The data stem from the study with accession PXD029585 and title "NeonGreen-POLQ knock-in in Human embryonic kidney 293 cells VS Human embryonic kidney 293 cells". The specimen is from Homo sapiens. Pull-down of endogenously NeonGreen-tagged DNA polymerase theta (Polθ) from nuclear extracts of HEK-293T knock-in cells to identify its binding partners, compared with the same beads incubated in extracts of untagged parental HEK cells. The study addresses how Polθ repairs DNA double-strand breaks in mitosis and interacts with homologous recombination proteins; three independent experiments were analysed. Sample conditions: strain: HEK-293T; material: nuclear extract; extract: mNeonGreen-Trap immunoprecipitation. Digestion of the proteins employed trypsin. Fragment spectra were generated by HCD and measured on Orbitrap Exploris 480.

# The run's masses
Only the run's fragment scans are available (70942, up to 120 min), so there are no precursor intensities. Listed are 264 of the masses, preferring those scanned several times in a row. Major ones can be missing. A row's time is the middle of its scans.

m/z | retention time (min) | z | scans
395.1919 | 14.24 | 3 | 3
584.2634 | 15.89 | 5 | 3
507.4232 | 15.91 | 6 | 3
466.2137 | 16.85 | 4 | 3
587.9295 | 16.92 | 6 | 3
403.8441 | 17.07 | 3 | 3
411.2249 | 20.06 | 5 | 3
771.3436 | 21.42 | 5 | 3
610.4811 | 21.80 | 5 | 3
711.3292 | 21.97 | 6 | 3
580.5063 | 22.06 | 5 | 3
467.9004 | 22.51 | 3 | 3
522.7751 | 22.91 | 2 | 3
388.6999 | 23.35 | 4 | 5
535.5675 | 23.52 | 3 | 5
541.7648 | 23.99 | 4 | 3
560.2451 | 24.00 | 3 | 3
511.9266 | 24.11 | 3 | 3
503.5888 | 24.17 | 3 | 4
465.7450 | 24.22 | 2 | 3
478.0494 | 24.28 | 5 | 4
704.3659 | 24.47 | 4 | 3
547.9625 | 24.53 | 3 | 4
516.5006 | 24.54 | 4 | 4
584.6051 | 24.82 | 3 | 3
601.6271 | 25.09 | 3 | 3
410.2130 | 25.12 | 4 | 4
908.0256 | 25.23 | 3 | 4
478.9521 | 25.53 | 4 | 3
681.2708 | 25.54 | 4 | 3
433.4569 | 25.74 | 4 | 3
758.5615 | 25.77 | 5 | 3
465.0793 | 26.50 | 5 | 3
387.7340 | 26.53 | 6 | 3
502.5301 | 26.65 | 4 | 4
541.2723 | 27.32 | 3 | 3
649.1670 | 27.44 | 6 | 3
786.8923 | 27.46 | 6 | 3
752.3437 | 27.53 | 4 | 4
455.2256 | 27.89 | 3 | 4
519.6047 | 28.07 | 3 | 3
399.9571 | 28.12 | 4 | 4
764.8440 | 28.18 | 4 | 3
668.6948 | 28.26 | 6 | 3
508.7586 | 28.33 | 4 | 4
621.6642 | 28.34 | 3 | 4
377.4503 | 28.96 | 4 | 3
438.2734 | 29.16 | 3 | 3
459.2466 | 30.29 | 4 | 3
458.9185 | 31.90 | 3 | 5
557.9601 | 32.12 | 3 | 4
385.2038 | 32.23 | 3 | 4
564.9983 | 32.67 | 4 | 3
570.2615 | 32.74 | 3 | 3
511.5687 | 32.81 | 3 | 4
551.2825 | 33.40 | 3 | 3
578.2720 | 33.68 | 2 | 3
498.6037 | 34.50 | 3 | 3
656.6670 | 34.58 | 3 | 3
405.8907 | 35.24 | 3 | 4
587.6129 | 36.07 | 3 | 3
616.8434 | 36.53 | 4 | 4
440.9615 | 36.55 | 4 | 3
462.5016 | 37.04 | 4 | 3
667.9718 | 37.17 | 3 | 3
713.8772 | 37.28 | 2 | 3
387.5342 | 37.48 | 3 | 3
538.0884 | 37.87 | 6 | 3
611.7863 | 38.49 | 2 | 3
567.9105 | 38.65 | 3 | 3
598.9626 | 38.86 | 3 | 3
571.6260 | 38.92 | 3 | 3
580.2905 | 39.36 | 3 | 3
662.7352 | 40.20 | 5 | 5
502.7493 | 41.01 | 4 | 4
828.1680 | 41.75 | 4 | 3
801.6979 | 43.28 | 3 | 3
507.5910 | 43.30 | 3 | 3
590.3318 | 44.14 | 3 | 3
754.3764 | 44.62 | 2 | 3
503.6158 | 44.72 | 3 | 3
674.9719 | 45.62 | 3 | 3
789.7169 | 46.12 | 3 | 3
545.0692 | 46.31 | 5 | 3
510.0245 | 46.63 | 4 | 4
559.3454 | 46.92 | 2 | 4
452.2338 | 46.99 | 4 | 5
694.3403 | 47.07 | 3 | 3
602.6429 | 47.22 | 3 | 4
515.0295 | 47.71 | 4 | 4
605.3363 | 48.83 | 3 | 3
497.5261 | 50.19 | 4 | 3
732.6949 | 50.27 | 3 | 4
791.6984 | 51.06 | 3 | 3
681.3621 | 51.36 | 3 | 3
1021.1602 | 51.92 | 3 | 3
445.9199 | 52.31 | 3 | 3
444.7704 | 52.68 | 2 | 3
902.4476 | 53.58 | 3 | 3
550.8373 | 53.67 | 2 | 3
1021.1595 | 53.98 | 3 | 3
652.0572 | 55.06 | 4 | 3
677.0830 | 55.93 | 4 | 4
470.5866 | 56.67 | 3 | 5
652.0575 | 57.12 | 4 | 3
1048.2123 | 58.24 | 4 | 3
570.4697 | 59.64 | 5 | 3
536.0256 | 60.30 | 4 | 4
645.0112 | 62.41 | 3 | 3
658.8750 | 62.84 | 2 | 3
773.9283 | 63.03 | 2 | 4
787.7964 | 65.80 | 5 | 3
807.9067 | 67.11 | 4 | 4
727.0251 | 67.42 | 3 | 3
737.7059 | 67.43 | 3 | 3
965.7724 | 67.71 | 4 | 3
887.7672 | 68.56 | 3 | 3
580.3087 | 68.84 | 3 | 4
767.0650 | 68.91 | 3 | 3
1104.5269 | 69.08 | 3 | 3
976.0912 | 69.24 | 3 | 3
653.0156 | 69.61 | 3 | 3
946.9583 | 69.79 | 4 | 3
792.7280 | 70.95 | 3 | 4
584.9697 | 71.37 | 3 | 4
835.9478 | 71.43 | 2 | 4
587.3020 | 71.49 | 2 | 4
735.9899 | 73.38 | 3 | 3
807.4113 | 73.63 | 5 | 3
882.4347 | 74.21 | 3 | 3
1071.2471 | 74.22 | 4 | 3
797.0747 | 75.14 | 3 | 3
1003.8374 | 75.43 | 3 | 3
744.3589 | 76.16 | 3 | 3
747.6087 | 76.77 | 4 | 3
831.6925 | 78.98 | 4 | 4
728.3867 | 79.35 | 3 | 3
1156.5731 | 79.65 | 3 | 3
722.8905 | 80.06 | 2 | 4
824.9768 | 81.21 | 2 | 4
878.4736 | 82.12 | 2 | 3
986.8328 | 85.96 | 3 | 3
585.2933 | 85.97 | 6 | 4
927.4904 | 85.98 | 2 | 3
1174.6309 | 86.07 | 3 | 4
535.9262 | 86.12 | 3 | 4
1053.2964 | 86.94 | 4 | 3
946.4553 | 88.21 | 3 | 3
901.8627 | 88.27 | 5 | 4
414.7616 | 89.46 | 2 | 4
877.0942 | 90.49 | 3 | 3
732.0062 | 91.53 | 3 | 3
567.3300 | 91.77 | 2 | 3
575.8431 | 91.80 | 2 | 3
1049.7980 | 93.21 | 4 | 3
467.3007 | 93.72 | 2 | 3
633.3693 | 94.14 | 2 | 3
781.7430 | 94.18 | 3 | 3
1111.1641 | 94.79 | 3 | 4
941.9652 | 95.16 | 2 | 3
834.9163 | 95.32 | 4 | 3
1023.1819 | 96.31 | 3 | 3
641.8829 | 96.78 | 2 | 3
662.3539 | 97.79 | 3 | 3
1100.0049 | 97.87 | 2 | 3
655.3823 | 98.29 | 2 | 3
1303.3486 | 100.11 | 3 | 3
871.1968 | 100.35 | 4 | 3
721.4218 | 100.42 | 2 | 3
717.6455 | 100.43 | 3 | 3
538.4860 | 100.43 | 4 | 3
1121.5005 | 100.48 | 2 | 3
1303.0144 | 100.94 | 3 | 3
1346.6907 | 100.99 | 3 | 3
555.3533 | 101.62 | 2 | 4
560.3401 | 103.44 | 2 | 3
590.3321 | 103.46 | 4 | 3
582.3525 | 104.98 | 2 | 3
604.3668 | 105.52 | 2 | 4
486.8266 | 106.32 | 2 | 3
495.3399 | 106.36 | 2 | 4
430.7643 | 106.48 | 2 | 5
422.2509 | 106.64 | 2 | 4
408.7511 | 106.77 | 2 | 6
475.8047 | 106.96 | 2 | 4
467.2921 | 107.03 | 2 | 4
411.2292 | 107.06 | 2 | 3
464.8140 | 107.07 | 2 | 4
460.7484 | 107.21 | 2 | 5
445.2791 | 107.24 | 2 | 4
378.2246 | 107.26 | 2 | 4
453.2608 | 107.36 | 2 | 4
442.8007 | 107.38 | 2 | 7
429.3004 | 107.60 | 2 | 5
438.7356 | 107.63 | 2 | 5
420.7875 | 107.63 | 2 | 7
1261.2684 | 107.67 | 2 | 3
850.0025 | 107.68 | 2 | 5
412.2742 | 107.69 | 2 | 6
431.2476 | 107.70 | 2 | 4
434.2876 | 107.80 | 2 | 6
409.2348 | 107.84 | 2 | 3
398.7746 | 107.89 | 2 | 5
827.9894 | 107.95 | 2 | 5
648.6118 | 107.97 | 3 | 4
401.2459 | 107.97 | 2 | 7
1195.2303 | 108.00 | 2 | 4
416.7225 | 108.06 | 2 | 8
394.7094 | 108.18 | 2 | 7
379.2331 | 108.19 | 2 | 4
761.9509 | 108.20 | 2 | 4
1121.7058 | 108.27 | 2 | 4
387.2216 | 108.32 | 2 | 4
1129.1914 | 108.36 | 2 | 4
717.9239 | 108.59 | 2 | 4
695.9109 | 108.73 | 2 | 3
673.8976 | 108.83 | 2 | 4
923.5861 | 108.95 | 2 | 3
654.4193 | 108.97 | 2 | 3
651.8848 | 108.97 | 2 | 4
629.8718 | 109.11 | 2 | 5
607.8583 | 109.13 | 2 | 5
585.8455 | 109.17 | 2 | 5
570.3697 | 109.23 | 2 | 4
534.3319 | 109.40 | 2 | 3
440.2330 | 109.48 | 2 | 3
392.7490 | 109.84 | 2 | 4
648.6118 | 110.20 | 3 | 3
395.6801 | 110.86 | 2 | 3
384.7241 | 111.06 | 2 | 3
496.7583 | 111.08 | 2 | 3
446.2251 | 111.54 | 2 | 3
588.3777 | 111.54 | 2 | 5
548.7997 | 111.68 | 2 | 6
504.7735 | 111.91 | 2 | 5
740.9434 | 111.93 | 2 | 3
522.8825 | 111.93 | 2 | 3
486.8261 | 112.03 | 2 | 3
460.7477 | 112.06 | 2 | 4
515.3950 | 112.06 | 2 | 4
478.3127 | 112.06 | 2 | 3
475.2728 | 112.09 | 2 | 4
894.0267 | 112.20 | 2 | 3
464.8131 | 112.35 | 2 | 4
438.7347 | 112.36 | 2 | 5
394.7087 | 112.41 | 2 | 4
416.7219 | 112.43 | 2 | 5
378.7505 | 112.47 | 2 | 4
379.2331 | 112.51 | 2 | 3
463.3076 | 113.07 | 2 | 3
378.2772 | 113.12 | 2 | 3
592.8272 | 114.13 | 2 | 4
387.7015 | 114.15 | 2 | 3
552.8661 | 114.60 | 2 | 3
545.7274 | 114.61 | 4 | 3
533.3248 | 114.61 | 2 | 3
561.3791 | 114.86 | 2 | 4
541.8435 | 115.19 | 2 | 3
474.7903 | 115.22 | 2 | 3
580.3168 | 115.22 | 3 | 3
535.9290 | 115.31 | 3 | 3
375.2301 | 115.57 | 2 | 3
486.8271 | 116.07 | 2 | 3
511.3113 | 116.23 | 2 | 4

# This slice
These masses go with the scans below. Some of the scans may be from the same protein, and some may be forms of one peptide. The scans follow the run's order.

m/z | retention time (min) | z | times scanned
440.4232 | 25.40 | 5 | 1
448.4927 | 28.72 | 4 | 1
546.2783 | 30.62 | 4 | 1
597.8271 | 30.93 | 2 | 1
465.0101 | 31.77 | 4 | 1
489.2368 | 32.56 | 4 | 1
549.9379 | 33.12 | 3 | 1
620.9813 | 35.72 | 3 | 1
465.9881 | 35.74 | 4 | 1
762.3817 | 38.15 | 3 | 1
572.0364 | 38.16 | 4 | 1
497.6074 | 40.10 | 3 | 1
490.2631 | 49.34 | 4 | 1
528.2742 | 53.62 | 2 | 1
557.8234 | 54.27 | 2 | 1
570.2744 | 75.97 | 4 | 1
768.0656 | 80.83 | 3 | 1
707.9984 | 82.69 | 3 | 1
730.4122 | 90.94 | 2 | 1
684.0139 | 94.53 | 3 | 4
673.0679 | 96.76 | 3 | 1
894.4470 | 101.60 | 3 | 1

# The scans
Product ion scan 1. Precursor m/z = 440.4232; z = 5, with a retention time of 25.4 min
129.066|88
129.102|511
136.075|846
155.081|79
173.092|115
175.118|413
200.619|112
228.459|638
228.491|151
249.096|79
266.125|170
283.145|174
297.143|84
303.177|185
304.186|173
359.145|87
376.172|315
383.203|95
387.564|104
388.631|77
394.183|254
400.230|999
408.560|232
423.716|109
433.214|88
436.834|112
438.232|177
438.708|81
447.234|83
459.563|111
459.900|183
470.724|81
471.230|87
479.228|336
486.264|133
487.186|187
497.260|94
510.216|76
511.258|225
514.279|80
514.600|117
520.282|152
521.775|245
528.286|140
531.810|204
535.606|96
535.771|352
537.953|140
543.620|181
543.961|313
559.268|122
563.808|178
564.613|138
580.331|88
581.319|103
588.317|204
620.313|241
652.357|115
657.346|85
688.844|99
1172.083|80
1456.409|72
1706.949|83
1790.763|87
Likeliest peptide: HQQLSDLHKQNM[Oxidation]DIYRR (0.99)
Source protein: RNA-binding protein 5 (RBM5, P52756)
Peak assignments: 136.075 is immonium Y, 175.118 is y1, 535.771 is b9-NH3^2+, 376.172 is b3-H2O, 394.183 is b3, 620.313 is y9^2+, 588.317 is y9-CH4SO^2+, 459.900 is y10^3+ isotope, 304.186 is y4^2+, 266.125 is b2, 564.613 is y13^3+, 459.563 is y10^3+, 688.844 is y10^2+, 535.606 is y12^3+, 497.260 is y11^3+, 471.230 is b8-H2O^2+, 249.096 is b2-NH3

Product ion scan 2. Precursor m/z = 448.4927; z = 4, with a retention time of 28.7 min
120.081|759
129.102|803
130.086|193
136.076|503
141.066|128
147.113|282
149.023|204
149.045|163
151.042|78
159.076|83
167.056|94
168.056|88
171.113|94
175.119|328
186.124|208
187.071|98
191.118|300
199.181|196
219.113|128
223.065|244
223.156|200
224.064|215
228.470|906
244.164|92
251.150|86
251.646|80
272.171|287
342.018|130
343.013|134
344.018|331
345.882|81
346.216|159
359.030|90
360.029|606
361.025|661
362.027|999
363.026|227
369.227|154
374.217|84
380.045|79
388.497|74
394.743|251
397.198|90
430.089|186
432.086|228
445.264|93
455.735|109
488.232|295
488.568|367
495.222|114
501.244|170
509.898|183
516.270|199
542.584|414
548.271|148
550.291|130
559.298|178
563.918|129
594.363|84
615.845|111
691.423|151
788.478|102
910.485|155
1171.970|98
Likeliest peptide: KTPLGEEM[Oxidation]TPPPKPPR (0.90)
Source protein: Serine/threonine-protein kinase N3 (PKN3, Q6P5Z2)
Peak assignments: 175.119 is y1, 272.171 is y2, 394.743 is y7^2+, 346.216 is y6^2+, 369.227 is y3, 691.423 is y6, 788.478 is y7, 445.264 is y8^2+, 594.363 is y5

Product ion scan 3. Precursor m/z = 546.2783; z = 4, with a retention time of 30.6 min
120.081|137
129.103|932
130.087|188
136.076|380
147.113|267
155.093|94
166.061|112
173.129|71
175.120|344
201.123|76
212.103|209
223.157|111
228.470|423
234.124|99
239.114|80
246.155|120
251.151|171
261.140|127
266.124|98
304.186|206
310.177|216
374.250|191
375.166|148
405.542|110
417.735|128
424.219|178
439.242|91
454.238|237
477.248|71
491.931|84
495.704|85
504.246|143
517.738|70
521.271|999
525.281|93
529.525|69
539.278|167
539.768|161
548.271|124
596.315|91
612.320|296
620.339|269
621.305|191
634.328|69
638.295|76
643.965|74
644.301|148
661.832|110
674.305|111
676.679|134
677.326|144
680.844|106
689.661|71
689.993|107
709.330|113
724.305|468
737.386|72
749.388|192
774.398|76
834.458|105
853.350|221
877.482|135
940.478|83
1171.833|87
Against scan 1, the neutral mass is about 16.00 Da lighter. The peaks in common include that scan's b2, y1 and y4^2+. Shifted by that mass, divided by the ion's charge: that scan's y9^2+ to 612.320, y10^2+ to 680.844, y10^3+ to 454.238, y11^3+ to 491.931.
Likeliest peptide: HQQLSDLHKQNMDIYRR (0.90)
Source protein: RNA-binding protein 5 (RBM5, P52756)
Peak assignments: 136.076 is immonium Y, 175.120 is y1, 612.320 is y9^2+, 454.238 is y10^3+, 304.186 is y4^2+, 539.768 is y8-NH3^2+, 548.271 is y8^2+, 709.330 is b6, 680.844 is y10^2+, 266.124 is b2, 491.931 is y11^3+, 737.386 is y11^2+, 477.248 is y3-NH3

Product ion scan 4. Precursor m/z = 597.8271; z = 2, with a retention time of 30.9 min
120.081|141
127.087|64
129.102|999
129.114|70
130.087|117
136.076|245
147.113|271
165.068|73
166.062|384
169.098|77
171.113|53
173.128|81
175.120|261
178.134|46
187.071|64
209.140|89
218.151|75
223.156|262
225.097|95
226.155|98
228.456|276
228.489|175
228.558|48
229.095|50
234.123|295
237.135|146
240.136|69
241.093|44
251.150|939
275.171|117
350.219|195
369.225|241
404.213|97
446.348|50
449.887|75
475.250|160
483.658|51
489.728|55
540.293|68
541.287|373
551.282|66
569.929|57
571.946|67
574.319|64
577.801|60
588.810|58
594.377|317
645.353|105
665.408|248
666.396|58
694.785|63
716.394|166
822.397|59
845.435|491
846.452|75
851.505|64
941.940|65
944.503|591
Likeliest peptide: LHVEAAVAEGAK (0.99)
Source protein: Serine/threonine-protein kinase N3 (PKN3, Q6P5Z2)
Peak assignments: 129.102 is y1-H2O, 251.150 is b2, 944.503 is y10, 845.435 is y9, 541.287 is y11^2+, 147.113 is y1, 223.156 is a2, 350.219 is b3, 716.394 is y8, 475.250 is y5, 237.135 is int HV, 275.171 is y3, 130.087 is y1-NH3, 645.353 is y7, 404.213 is y4, 209.140 is int HV-CO, 218.151 is y2, 574.319 is y6, 187.071 is int EG, 171.113 is int AV

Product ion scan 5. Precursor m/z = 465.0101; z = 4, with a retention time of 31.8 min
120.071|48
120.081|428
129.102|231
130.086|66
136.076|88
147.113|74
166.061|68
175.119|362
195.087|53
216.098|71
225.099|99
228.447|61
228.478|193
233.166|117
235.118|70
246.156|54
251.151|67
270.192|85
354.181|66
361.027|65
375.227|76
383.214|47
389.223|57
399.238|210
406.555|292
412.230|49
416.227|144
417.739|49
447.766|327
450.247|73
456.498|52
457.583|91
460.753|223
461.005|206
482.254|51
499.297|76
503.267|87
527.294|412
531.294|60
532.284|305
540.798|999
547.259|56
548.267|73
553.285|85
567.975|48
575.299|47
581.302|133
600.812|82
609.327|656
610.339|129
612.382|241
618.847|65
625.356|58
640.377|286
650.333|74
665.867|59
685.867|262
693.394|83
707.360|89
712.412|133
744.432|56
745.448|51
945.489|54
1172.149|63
Likeliest peptide: RLEQLHGELRELHAR (0.99)
Source protein: Serine/threonine-protein kinase N3 (PKN3, Q6P5Z2)
Peak assignments: 540.798 is y9^2+, 609.327 is y10^2+, 527.294 is b4, 175.119 is y1, 447.766 is y7^2+, 532.284 is y9-NH3^2+, 406.555 is y10^3+, 640.377 is b5, 612.382 is a5, 460.753 is p-NH3^4+, 399.238 is b3, 461.005 is p-NH3^4+ isotope, 270.192 is b2, 600.812 is y10-NH3^2+, 499.297 is a4, 251.151 is int LH, 665.867 is y11^2+, 389.223 is b6^2+, 945.489 is b8-H2O, 246.156 is y2, 195.087 is int HG, 482.254 is b8^2+, 417.739 is b7^2+, 383.214 is y3

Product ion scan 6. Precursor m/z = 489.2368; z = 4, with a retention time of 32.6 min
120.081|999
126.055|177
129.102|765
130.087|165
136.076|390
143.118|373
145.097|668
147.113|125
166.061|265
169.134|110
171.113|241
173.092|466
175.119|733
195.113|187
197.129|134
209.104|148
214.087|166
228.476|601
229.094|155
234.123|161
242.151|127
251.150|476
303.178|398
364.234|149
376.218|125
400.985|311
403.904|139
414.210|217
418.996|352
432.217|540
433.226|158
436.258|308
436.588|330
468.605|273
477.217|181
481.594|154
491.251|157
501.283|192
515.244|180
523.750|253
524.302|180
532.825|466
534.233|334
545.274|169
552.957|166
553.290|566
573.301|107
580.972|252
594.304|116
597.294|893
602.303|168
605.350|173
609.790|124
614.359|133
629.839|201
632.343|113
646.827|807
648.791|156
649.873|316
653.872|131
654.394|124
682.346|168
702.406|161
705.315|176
Likeliest peptide: IHIEENEDRDTGLEQR (0.99)
Source protein: Tetratricopeptide repeat protein 17 (TTC17, Q96AE7)
Peak assignments: 175.119 is y1, 432.217 is y3, 251.150 is b2, 303.178 is y2, 414.210 is y3-H2O, 705.315 is b12^2+, 545.274 is y9^2+, 364.234 is b3, 609.790 is y10^2+

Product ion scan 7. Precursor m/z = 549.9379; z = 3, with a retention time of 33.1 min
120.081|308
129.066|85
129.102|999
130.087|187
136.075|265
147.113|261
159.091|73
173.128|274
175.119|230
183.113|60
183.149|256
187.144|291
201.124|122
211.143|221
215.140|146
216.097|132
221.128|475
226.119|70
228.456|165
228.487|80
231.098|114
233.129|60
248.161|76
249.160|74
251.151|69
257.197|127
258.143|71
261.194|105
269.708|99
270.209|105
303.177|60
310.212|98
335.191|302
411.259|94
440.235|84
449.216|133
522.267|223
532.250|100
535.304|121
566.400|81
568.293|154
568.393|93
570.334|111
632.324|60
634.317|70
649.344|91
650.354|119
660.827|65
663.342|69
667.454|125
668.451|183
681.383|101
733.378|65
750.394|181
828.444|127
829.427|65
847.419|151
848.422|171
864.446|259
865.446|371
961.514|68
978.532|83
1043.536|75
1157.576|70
Likeliest peptide: TFNQNSQFIQHQR (0.99)
Source protein: Zinc finger protein 829 (ZNF829, Q3KNS6)
Peak assignments: 221.128 is a2, 120.081 is immonium F, 175.119 is y1, 522.267 is y8^2+, 568.293 is y4, 828.444 is y6, 681.383 is y5, 440.235 is y3, 1043.536 is y8, 1157.576 is y9, 634.317 is y10-H2O^2+, 303.177 is y2
Looks chimeric with: KKPIVTINTNSISTK, charge 3, m/z 548.66; its peaks: 147.113 is y1, 248.161 is y2, 257.197 is b2, 335.191 is y3, 535.304 is y5, 566.400 is b5, 750.394 is y7, 864.446 is y8

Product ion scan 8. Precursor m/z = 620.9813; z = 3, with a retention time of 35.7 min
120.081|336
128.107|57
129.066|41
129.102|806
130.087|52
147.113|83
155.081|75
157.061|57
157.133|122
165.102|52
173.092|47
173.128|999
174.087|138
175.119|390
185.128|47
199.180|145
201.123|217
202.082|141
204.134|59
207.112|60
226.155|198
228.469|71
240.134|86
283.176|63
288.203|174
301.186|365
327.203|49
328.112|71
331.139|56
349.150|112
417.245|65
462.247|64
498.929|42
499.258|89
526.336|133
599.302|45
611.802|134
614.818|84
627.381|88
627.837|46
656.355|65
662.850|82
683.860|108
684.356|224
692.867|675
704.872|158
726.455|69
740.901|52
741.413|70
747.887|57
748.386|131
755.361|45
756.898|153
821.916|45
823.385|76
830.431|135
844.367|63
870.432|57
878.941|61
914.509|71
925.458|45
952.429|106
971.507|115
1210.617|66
Likeliest peptide: NSFQPVNSLREEERR (0.90)
Source protein: RNA-binding protein 5 (RBM5, P52756)
Peak assignments: 692.867 is y11^2+, 175.119 is y1, 120.081 is immonium F, 684.356 is y11-NH3^2+, 756.898 is y12^2+, 202.082 is b2, 174.087 is a2, 830.431 is y13^2+, 748.386 is y12-NH3^2+, 349.150 is b3, 683.860 is y11-H2O^2+, 747.887 is y12-H2O^2+, 331.139 is b3-H2O, 821.916 is y13-NH3^2+
Looks chimeric with: TVIIKEEEEDTAEKPGKEEDVVTPKPGK, charge 5, m/z 619.93; its peaks: 147.113 is y1, 201.123 is b2, 204.134 is y2, 301.186 is y3, 526.336 is y5, 627.381 is y6, 726.455 is y7

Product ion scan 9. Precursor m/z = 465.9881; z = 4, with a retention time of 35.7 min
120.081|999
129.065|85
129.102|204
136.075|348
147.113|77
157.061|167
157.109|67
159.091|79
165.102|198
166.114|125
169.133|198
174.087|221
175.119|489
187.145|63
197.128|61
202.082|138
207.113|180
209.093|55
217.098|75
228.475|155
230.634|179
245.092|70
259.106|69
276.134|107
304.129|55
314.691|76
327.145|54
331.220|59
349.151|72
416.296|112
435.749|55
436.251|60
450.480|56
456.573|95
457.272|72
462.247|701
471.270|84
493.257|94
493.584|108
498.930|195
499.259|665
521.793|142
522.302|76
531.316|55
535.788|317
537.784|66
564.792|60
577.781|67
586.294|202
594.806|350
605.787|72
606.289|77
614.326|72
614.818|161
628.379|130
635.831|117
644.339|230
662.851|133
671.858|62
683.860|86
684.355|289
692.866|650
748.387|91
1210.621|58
The same neutral mass as scan 8, at another charge and at about the same time. The peaks in common include scan 8's b2, b3, y1 and y11^2+.
Likeliest peptide: NSFQPVNSLREEERR (0.99)
Source protein: RNA-binding protein 5 (RBM5, P52756)
Peak assignments: 120.081 is immonium F, 462.247 is y11^3+, 692.866 is y11^2+, 175.119 is y1, 594.806 is y9^2+, 684.355 is y11-NH3^2+, 644.339 is y10^2+, 174.087 is a2, 586.294 is y9-NH3^2+, 169.133 is int PV-CO, 230.634 is y3^2+, 202.082 is b2, 166.114 is y2^2+, 635.831 is y10-NH3^2+, 276.134 is int FQ, 748.387 is y12-NH3^2+, 683.860 is y11-H2O^2+, 471.270 is int NSLR, 349.151 is b3, 157.109 is y1-H2O, 537.784 is y8^2+, 197.128 is int PV, 331.220 is y2

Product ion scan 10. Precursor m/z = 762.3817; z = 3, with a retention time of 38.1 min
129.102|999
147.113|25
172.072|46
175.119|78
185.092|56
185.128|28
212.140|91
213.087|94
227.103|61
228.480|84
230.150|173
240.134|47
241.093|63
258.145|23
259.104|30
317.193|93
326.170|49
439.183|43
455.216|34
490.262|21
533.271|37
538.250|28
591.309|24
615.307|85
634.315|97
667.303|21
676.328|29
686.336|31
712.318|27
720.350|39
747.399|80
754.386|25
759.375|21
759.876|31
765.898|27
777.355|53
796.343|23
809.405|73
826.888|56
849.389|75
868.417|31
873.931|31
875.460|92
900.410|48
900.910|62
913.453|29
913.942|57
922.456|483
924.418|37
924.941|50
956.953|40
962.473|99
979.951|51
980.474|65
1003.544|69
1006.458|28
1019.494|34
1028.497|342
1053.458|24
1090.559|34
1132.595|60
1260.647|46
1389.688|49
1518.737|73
Likeliest peptide: TKPDPEVEEQEKQLTTDAAR (0.99)
Source protein: Mediator of RNA polymerase II transcription subunit 8 (MED8, Q96G25)
Peak assignments: 922.456 is y16^2+, 1028.497 is y18^2+, 230.150 is b2, 634.315 is y6, 213.087 is int PD, 317.193 is y3, 875.460 is y8, 212.140 is b2-H2O, 747.399 is y7, 175.119 is y1, 809.405 is y14^2+, 1518.737 is y13, 1003.544 is y9, 227.103 is int PE, 1132.595 is y10, 913.942 is y16-NH3^2+, 185.092 is int PD-CO, 979.951 is y17^2+, 1389.688 is y12, 326.170 is int PEV, 240.134 is int EK-H2O, 1260.647 is y11, 439.183 is int PDPE, 533.271 is y5, 455.216 is int PEVE, 1019.494 is y18-H2O^2+, 873.931 is y15^2+, 868.417 is b15-NH3^2+, 686.336 is y12-H2O^2+, 759.876 is y13^2+, 913.453 is y16-H2O^2+, 538.250 is int PDPEV, 712.318 is int PEVEEQ, 258.145 is int EK

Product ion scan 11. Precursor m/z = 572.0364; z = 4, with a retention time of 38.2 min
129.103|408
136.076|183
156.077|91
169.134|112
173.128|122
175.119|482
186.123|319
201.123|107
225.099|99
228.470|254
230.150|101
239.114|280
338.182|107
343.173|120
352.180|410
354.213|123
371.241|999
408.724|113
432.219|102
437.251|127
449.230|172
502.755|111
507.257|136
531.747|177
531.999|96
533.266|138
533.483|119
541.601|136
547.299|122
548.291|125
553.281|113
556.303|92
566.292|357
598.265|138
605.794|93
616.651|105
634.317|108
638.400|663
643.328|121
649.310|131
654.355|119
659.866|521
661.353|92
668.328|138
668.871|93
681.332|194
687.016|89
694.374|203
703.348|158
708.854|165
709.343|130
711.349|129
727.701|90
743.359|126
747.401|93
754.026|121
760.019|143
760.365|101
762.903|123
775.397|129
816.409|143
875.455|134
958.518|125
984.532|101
Same neutral mass as scan 10, at another charge and at about the same time. Recurring here: scan 10's b2, y1, y5, y6, y7 and y8.
Likeliest peptide: TKPDPEVEEQEKQLTTDAAR (0.90)
Source protein: Mediator of RNA polymerase II transcription subunit 8 (MED8, Q96G25)
Peak assignments: 175.119 is y1, 668.328 is b6, 533.266 is y5, 875.455 is y8, 634.317 is y6, 432.219 is y4, 230.150 is b2, 747.401 is y7

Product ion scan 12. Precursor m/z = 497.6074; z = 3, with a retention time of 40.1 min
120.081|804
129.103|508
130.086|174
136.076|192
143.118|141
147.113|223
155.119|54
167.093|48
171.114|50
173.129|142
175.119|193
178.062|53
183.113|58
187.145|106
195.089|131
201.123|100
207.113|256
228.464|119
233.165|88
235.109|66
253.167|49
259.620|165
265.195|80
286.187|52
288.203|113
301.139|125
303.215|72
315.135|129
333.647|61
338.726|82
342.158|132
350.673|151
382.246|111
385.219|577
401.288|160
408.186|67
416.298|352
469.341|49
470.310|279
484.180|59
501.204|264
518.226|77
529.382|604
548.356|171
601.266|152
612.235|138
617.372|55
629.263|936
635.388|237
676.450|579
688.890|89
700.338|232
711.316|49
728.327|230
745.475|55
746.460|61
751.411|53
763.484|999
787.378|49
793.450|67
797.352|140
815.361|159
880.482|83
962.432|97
Likeliest peptide: NDRDQVSFLIRK (0.99)
Source protein: ATP-dependent DNA helicase Q5 (RECQL5, O94762)
Peak assignments: 763.484 is y6, 629.263 is b5, 120.081 is immonium F, 529.382 is y4, 676.450 is y5, 129.103 is y1-H2O, 416.298 is y3, 501.204 is b4, 207.113 is int SF-CO, 700.338 is a6, 728.327 is b6, 147.113 is y1, 130.086 is y1-NH3, 815.361 is b7, 601.266 is a5, 797.352 is b7-H2O, 612.235 is b5-NH3, 315.135 is b5^2+, 382.246 is y6^2+, 962.432 is b8, 688.890 is y11^2+, 338.726 is y5^2+, 265.195 is y4^2+, 303.215 is y2, 408.186 is b7^2+, 235.109 is int SF, 746.460 is y6-NH3, 484.180 is b4-NH3, 745.475 is y6-H2O, 286.187 is y2-NH3

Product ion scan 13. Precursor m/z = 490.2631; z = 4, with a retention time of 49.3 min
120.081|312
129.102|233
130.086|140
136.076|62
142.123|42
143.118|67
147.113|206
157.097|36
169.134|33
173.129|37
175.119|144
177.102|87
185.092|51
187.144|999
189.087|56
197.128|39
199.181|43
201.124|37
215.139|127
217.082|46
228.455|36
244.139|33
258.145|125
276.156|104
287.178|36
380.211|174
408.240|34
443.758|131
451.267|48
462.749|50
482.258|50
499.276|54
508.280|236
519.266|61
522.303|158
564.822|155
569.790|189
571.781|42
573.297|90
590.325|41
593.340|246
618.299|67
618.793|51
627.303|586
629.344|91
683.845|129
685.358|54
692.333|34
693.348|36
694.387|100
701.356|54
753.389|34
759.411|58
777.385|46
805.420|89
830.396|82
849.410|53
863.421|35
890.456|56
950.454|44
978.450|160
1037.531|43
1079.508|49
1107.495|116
Likeliest peptide: SRLSEQELEALELRER (0.99)
Source protein: RNA-binding protein 5 (RBM5, P52756)
Peak assignments: 508.280 is y8^2+, 564.822 is y9^2+, 175.119 is y1, 443.758 is y7^2+, 629.344 is y10^2+, 573.297 is b5, 830.396 is b7, 499.276 is y8-H2O^2+, 685.358 is y5-NH3, 701.356 is b6, 693.348 is b12^2+, 287.178 is y4^2+, 408.240 is y6^2+, 244.139 is b2

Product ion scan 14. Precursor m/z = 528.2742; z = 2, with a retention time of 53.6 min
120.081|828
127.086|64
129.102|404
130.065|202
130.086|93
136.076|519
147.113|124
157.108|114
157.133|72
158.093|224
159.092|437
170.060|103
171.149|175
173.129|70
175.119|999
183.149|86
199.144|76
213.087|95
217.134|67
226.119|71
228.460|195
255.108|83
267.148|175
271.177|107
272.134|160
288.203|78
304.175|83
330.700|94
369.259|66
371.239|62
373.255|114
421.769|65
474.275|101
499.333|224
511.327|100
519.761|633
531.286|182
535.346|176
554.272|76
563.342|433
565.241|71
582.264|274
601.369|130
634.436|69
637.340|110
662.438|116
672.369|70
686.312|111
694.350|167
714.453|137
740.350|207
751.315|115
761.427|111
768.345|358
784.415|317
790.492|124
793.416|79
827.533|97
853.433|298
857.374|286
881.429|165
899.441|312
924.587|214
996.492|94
Likeliest peptide: RDFYWLR (0.99)
Source protein: Solute carrier family 25 member 16 (SLC25A16, P16260)
Peak assignments: 175.119 is y1, 120.081 is immonium F, 519.761 is p-NH3^2+, 136.076 is immonium Y, 159.092 is immonium W, 768.345 is b5, 784.415 is y5, 899.441 is y6, 853.433 is a6, 582.264 is b4, 158.093 is y1-NH3, 740.350 is a5, 881.429 is b6, 272.134 is b2, 751.315 is b5-NH3, 157.108 is y1-H2O, 637.340 is y4, 271.177 is y2-NH3, 474.275 is y3, 255.108 is b2-NH3, 288.203 is y2, 554.272 is a4, 565.241 is b4-NH3
Looks chimeric with: VLRGHPPLLLDVVR, charge 3, m/z 528.66; its peaks: 369.259 is b3, 373.255 is y3, 563.342 is b5, 601.369 is y5, 714.453 is y6, 827.533 is y7, 924.587 is y8

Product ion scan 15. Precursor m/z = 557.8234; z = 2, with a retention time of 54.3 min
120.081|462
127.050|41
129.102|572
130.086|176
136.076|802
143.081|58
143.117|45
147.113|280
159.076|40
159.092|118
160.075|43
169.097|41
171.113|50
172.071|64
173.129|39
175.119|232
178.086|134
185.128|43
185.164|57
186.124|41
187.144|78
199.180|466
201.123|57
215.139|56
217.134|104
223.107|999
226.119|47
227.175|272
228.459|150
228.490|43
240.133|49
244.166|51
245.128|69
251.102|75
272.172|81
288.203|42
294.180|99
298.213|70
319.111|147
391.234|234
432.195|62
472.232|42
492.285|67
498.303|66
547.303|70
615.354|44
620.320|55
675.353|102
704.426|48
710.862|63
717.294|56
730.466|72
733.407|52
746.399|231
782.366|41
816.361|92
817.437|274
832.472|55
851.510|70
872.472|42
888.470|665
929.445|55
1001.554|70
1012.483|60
Likeliest peptide: LLAAAQQMLR (0.99)
Source protein: Serine/threonine-protein kinase N3 (PKN3, Q6P5Z2)
Peak assignments: 888.470 is y8, 199.180 is a2, 817.437 is y7, 227.175 is b2, 175.119 is y1, 746.399 is y6, 675.353 is y5, 547.303 is y4, 298.213 is b3, 1001.554 is y9, 288.203 is y2

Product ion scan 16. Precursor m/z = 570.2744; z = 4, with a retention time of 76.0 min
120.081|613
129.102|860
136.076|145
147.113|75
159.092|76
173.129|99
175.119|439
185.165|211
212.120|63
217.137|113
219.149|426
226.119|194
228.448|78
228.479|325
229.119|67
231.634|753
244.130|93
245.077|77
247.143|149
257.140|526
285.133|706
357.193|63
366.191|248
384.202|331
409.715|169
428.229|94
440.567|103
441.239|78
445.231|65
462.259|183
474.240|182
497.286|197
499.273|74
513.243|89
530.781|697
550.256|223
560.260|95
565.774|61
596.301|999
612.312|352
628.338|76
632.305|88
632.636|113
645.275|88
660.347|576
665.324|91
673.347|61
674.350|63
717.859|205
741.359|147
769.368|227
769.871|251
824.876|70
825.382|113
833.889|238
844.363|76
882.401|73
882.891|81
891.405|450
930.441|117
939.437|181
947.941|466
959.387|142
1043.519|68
Likeliest peptide: HFVLDECDKMLEQLDMRR (0.99)
Source protein: ATP-dependent RNA helicase DDX39A (DDX39A, O00148)
Peak assignments: 596.301 is y9^2+, 231.634 is y3^2+, 285.133 is b2, 530.781 is y8^2+, 120.081 is immonium F, 660.347 is y10^2+, 257.140 is a2, 947.941 is y15^2+, 891.405 is y14^2+, 175.119 is y1, 219.149 is int FV-CO, 612.312 is b5, 384.202 is b3, 769.871 is y12^2+ isotope, 366.191 is b3-H2O, 833.889 is y13^2+, 769.368 is y12^2+, 717.859 is y11^2+, 497.286 is b4, 462.259 is y3, 474.240 is y7^2+, 939.437 is y15-NH3^2+, 409.715 is y6^2+, 247.143 is int FV, 741.359 is b6, 959.387 is b8, 930.441 is y7-NH3, 632.636 is y15^3+ isotope, 825.382 is y13-NH3^2+, 440.567 is y10^3+, 560.260 is y4-NH3, 244.130 is int DK, 665.324 is y16^3+, 513.243 is y12^3+, 632.305 is y15^3+, 882.891 is y14-NH3^2+, 245.077 is int DE, 844.363 is b7, 882.401 is y14-H2O^2+, 824.876 is y13-H2O^2+, 1043.519 is y8-NH3, 229.119 is int LD, 445.231 is y3-NH3, 673.347 is y5-NH3, 565.774 is p-H2O^4+

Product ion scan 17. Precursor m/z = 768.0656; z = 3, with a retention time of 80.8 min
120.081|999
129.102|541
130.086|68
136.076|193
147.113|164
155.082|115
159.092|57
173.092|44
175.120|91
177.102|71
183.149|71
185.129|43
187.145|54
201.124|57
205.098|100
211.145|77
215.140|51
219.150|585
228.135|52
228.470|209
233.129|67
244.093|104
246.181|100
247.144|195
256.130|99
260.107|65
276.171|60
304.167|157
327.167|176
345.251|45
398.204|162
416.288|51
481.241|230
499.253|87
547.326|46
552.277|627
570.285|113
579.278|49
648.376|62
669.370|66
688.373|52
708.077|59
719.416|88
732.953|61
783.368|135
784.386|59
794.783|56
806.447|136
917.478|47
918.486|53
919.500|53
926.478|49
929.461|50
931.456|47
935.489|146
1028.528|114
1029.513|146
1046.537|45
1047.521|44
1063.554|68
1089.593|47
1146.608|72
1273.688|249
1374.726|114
Likeliest peptide: VFGFDSFKTPLQESATMAVVK (0.99)
Source protein: ATP-dependent DNA helicase Q5 (RECQL5, O94762)
Peak assignments: 120.081 is immonium F, 219.150 is a2, 129.102 is y1-H2O, 1273.688 is y12, 247.144 is b2, 147.113 is y1, 304.167 is b3, 935.489 is y9, 1029.513 is b9, 806.447 is y8, 155.082 is int AT-H2O, 1374.726 is y13, 1028.528 is y19^2+, 205.098 is int FG, 246.181 is y2, 719.416 is y7, 211.145 is int PL, 177.102 is int FG-CO, 183.149 is int PL-CO, 130.086 is y1-NH3, 1063.554 is y10, 648.376 is y6, 276.171 is a3, 918.486 is y9-H2O isotope, 416.288 is y4, 926.478 is y17^2+, 917.478 is y9-H2O, 547.326 is y5, 345.251 is y3, 173.092 is int AT

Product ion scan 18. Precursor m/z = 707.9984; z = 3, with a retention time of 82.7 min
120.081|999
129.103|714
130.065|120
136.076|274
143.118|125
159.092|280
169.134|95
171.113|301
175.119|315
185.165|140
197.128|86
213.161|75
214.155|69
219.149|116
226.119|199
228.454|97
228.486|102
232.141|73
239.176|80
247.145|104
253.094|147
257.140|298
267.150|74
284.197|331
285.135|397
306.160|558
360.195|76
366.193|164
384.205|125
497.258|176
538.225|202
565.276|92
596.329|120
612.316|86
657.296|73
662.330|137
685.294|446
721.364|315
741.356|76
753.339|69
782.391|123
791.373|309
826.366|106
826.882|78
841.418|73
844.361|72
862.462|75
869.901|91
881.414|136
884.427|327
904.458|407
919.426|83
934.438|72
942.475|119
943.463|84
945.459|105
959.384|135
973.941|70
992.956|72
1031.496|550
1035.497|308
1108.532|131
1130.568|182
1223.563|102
Relative to scan 16, the neutral mass is about 156.10 Da lighter. Recurring here: that scan's b2, b3, b5, b6, b7, b8 and y1. Shifted by that mass, divided by the ion's charge: that scan's y3 to 306.160 (y2 here), y15^2+ to 869.901 (y14^2+ here).
Likeliest peptide: HFVLDECDKMLEQLDMR (0.99)
Source protein: ATP-dependent RNA helicase DDX39A (DDX39A, O00148)
Peak assignments: 120.081 is immonium F, 306.160 is y2, 904.458 is y7, 285.135 is b2, 175.119 is y1, 791.373 is y6, 1035.497 is y8, 257.140 is a2, 366.193 is b3-H2O, 662.330 is y5, 959.384 is b8, 384.205 is b3, 826.366 is b7-H2O, 869.901 is y14^2+, 612.316 is b5, 919.426 is y15^2+, 741.356 is b6, 657.296 is b11-H2O^2+, 992.956 is y16^2+, 844.361 is b7
Looks chimeric with: HDLGDFPVFFFGSHDYYWVHQGR, charge 4, m/z 707.33; its peaks: 232.141 is y2, 253.094 is b2, 497.258 is y4, 538.225 is b5, 596.329 is y5, 685.294 is b6, 881.414 is b8, 1108.532 is y8, 1223.563 is y9

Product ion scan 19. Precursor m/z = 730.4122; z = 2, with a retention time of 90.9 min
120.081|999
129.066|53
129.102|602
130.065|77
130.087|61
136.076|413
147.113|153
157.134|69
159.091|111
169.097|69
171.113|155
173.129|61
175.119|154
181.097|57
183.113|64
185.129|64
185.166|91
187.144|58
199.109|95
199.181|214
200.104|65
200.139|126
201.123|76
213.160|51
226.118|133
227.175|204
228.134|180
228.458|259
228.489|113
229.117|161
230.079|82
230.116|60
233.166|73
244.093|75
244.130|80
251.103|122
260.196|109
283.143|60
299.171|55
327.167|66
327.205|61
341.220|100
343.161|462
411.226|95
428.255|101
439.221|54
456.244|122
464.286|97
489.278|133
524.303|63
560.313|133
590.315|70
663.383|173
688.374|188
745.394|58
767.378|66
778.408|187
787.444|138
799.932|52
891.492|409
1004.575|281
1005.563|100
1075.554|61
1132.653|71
Likeliest peptide: LDNLLLDAQGFLK (0.99)
Source protein: Serine/threonine-protein kinase N3 (PKN3, Q6P5Z2)
Peak assignments: 120.081 is immonium F, 129.102 is y1-H2O, 343.161 is b3, 891.492 is y8, 1004.575 is y9, 778.408 is y7, 663.383 is y6, 229.117 is b2, 147.113 is y1, 456.244 is b4, 260.196 is y2, 341.220 is int NLL, 464.286 is y4, 201.123 is a2, 130.087 is y1-NH3, 439.221 is b4-NH3

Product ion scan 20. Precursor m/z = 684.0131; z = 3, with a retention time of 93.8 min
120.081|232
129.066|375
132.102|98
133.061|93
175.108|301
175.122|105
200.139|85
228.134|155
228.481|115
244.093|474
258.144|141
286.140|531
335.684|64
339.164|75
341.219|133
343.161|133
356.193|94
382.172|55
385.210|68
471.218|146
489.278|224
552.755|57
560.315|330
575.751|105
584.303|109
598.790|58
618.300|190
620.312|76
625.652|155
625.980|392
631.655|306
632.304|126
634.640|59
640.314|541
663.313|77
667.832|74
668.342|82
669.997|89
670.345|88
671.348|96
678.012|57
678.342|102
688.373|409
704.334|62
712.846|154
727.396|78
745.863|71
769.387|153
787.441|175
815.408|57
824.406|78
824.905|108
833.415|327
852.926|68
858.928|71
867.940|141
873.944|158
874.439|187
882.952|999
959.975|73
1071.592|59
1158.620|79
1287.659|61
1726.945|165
Likeliest peptide: QQGFDRNMLGTLAGANSLR with an M+1 precursor (0.15); else QQGFDRN[Deamidated]MLGTLAGANSLR (0.10)
Source protein: Plakophilin-1 (PKP1, Q13835), if the peptide is right
Peak assignments under the best match: 688.373 is y7, 560.315 is y5, 120.081 is immonium F, 489.278 is y4, 175.122 is y1, 678.342 is p-NH3^3+ isotope, 671.348 is y7-NH3, 335.684 is y7-H2O^2+, 678.012 is p-NH3^3+

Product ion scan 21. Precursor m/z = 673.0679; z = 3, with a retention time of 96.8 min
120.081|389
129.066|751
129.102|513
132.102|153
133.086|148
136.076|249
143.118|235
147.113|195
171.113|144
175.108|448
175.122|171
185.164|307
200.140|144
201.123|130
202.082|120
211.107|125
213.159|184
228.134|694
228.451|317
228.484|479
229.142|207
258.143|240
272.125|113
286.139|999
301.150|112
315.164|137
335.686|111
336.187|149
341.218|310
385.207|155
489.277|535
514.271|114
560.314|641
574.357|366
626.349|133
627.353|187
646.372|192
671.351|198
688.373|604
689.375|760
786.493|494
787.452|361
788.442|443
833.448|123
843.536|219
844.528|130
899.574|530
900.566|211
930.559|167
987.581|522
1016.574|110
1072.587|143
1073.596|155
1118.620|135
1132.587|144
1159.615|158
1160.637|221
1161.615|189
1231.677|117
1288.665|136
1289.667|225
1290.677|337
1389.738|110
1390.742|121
Likeliest peptide: KIGFLGLGLMGSGIVSNLLK (0.90)
Source protein: Cytokine-like nuclear factor N-PAC (GLYR1, Q49A26)
Peak assignments: 899.574 is b9, 987.581 is y10, 129.102 is y1-H2O, 786.493 is b8, 120.081 is immonium F, 574.357 is y5, 843.536 is y8, 147.113 is y1, 930.559 is y9, 1118.620 is y11, 1231.677 is b13

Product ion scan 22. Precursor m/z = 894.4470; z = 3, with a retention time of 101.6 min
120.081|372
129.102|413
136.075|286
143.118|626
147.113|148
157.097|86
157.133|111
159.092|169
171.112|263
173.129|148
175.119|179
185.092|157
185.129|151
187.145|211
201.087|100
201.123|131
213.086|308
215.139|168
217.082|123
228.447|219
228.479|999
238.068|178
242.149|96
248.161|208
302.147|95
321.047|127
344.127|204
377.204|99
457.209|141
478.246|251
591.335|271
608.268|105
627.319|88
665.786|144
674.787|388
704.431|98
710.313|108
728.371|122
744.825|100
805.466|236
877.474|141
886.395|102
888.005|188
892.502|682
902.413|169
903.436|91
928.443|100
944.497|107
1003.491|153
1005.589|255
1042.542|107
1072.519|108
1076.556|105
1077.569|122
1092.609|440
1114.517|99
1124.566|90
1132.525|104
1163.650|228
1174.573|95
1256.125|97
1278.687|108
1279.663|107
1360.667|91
Likeliest peptide: AVPDMLKDMATETDASLSTLLTETK (0.99)
Source protein: Tudor and KH domain-containing protein (TDRKH, Q9Y2W6)
Peak assignments: 892.502 is y8, 143.118 is a2, 1092.609 is y10, 129.102 is y1-H2O, 591.335 is y5, 171.112 is b2, 1005.589 is y9, 478.246 is y4, 805.466 is y7, 1163.650 is y11, 248.161 is y2, 344.127 is int PDM, 147.113 is y1, 457.209 is int PDML, 1072.519 is b10, 1278.687 is y12, 377.204 is y3, 704.431 is y6, 1256.125 is y23^2+, 627.319 is b6

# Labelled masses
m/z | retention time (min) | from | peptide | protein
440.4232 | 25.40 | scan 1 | HQQLSDLHKQNM[Oxidation]DIYRR | RBM5
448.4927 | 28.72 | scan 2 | KTPLGEEM[Oxidation]TPPPKPPR | PKN3
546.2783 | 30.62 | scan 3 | HQQLSDLHKQNMDIYRR | RBM5
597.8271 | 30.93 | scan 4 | LHVEAAVAEGAK | PKN3
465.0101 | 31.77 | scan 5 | RLEQLHGELRELHAR | PKN3
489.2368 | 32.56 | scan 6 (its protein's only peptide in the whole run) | IHIEENEDRDTGLEQR | TTC17 (rests on one peptide)
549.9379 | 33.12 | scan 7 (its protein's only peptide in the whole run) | TFNQNSQFIQHQR | ZNF829 (rests on one peptide)
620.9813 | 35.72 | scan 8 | NSFQPVNSLREEERR | RBM5
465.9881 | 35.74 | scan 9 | NSFQPVNSLREEERR | RBM5
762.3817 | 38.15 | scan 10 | TKPDPEVEEQEKQLTTDAAR | MED8
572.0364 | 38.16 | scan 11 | TKPDPEVEEQEKQLTTDAAR | MED8
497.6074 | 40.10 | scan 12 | NDRDQVSFLIRK | RECQL5
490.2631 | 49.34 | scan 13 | SRLSEQELEALELRER | RBM5
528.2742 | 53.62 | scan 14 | RDFYWLR | SLC25A16
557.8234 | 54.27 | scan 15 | LLAAAQQMLR | PKN3
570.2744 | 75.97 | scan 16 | HFVLDECDKMLEQLDMRR | DDX39A
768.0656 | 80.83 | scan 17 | VFGFDSFKTPLQESATMAVVK | RECQL5
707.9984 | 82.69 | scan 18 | HFVLDECDKMLEQLDMR | DDX39A
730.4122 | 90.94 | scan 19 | LDNLLLDAQGFLK | PKN3
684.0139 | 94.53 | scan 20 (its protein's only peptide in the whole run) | QQGFDRNMLGTLAGANSLR with an M+1 precursor (only a guess) | PKP1, if the peptide is right (rests on one peptide)
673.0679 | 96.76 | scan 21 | KIGFLGLGLMGSGIVSNLLK | GLYR1
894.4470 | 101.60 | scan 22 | AVPDMLKDMATETDASLSTLLTETK | TDRKH

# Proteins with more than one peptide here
- Scans 1, 3, 8, 9 and 13: 3 peptides of RNA-binding protein 5 (RBM5, P52756). These scans cover residues 560-574 and 665-697 of its 815 residues.
- Scans 2, 4, 5, 15 and 19: 5 peptides of Serine/threonine-protein kinase N3 (PKN3, Q6P5Z2). These scans cover residues 63-77, 141-150, 187-198, 500-515 and 687-699 of its 889 residues.
- Scans 12 and 17: 2 peptides of ATP-dependent DNA helicase Q5 (RECQL5, O94762). These scans cover residues 23-43 and 366-377 of its 991 residues.
- Scans 16 and 18: 2 peptides of ATP-dependent RNA helicase DDX39A (DDX39A, O00148). These scans cover residues 191-208 of its 427 residues.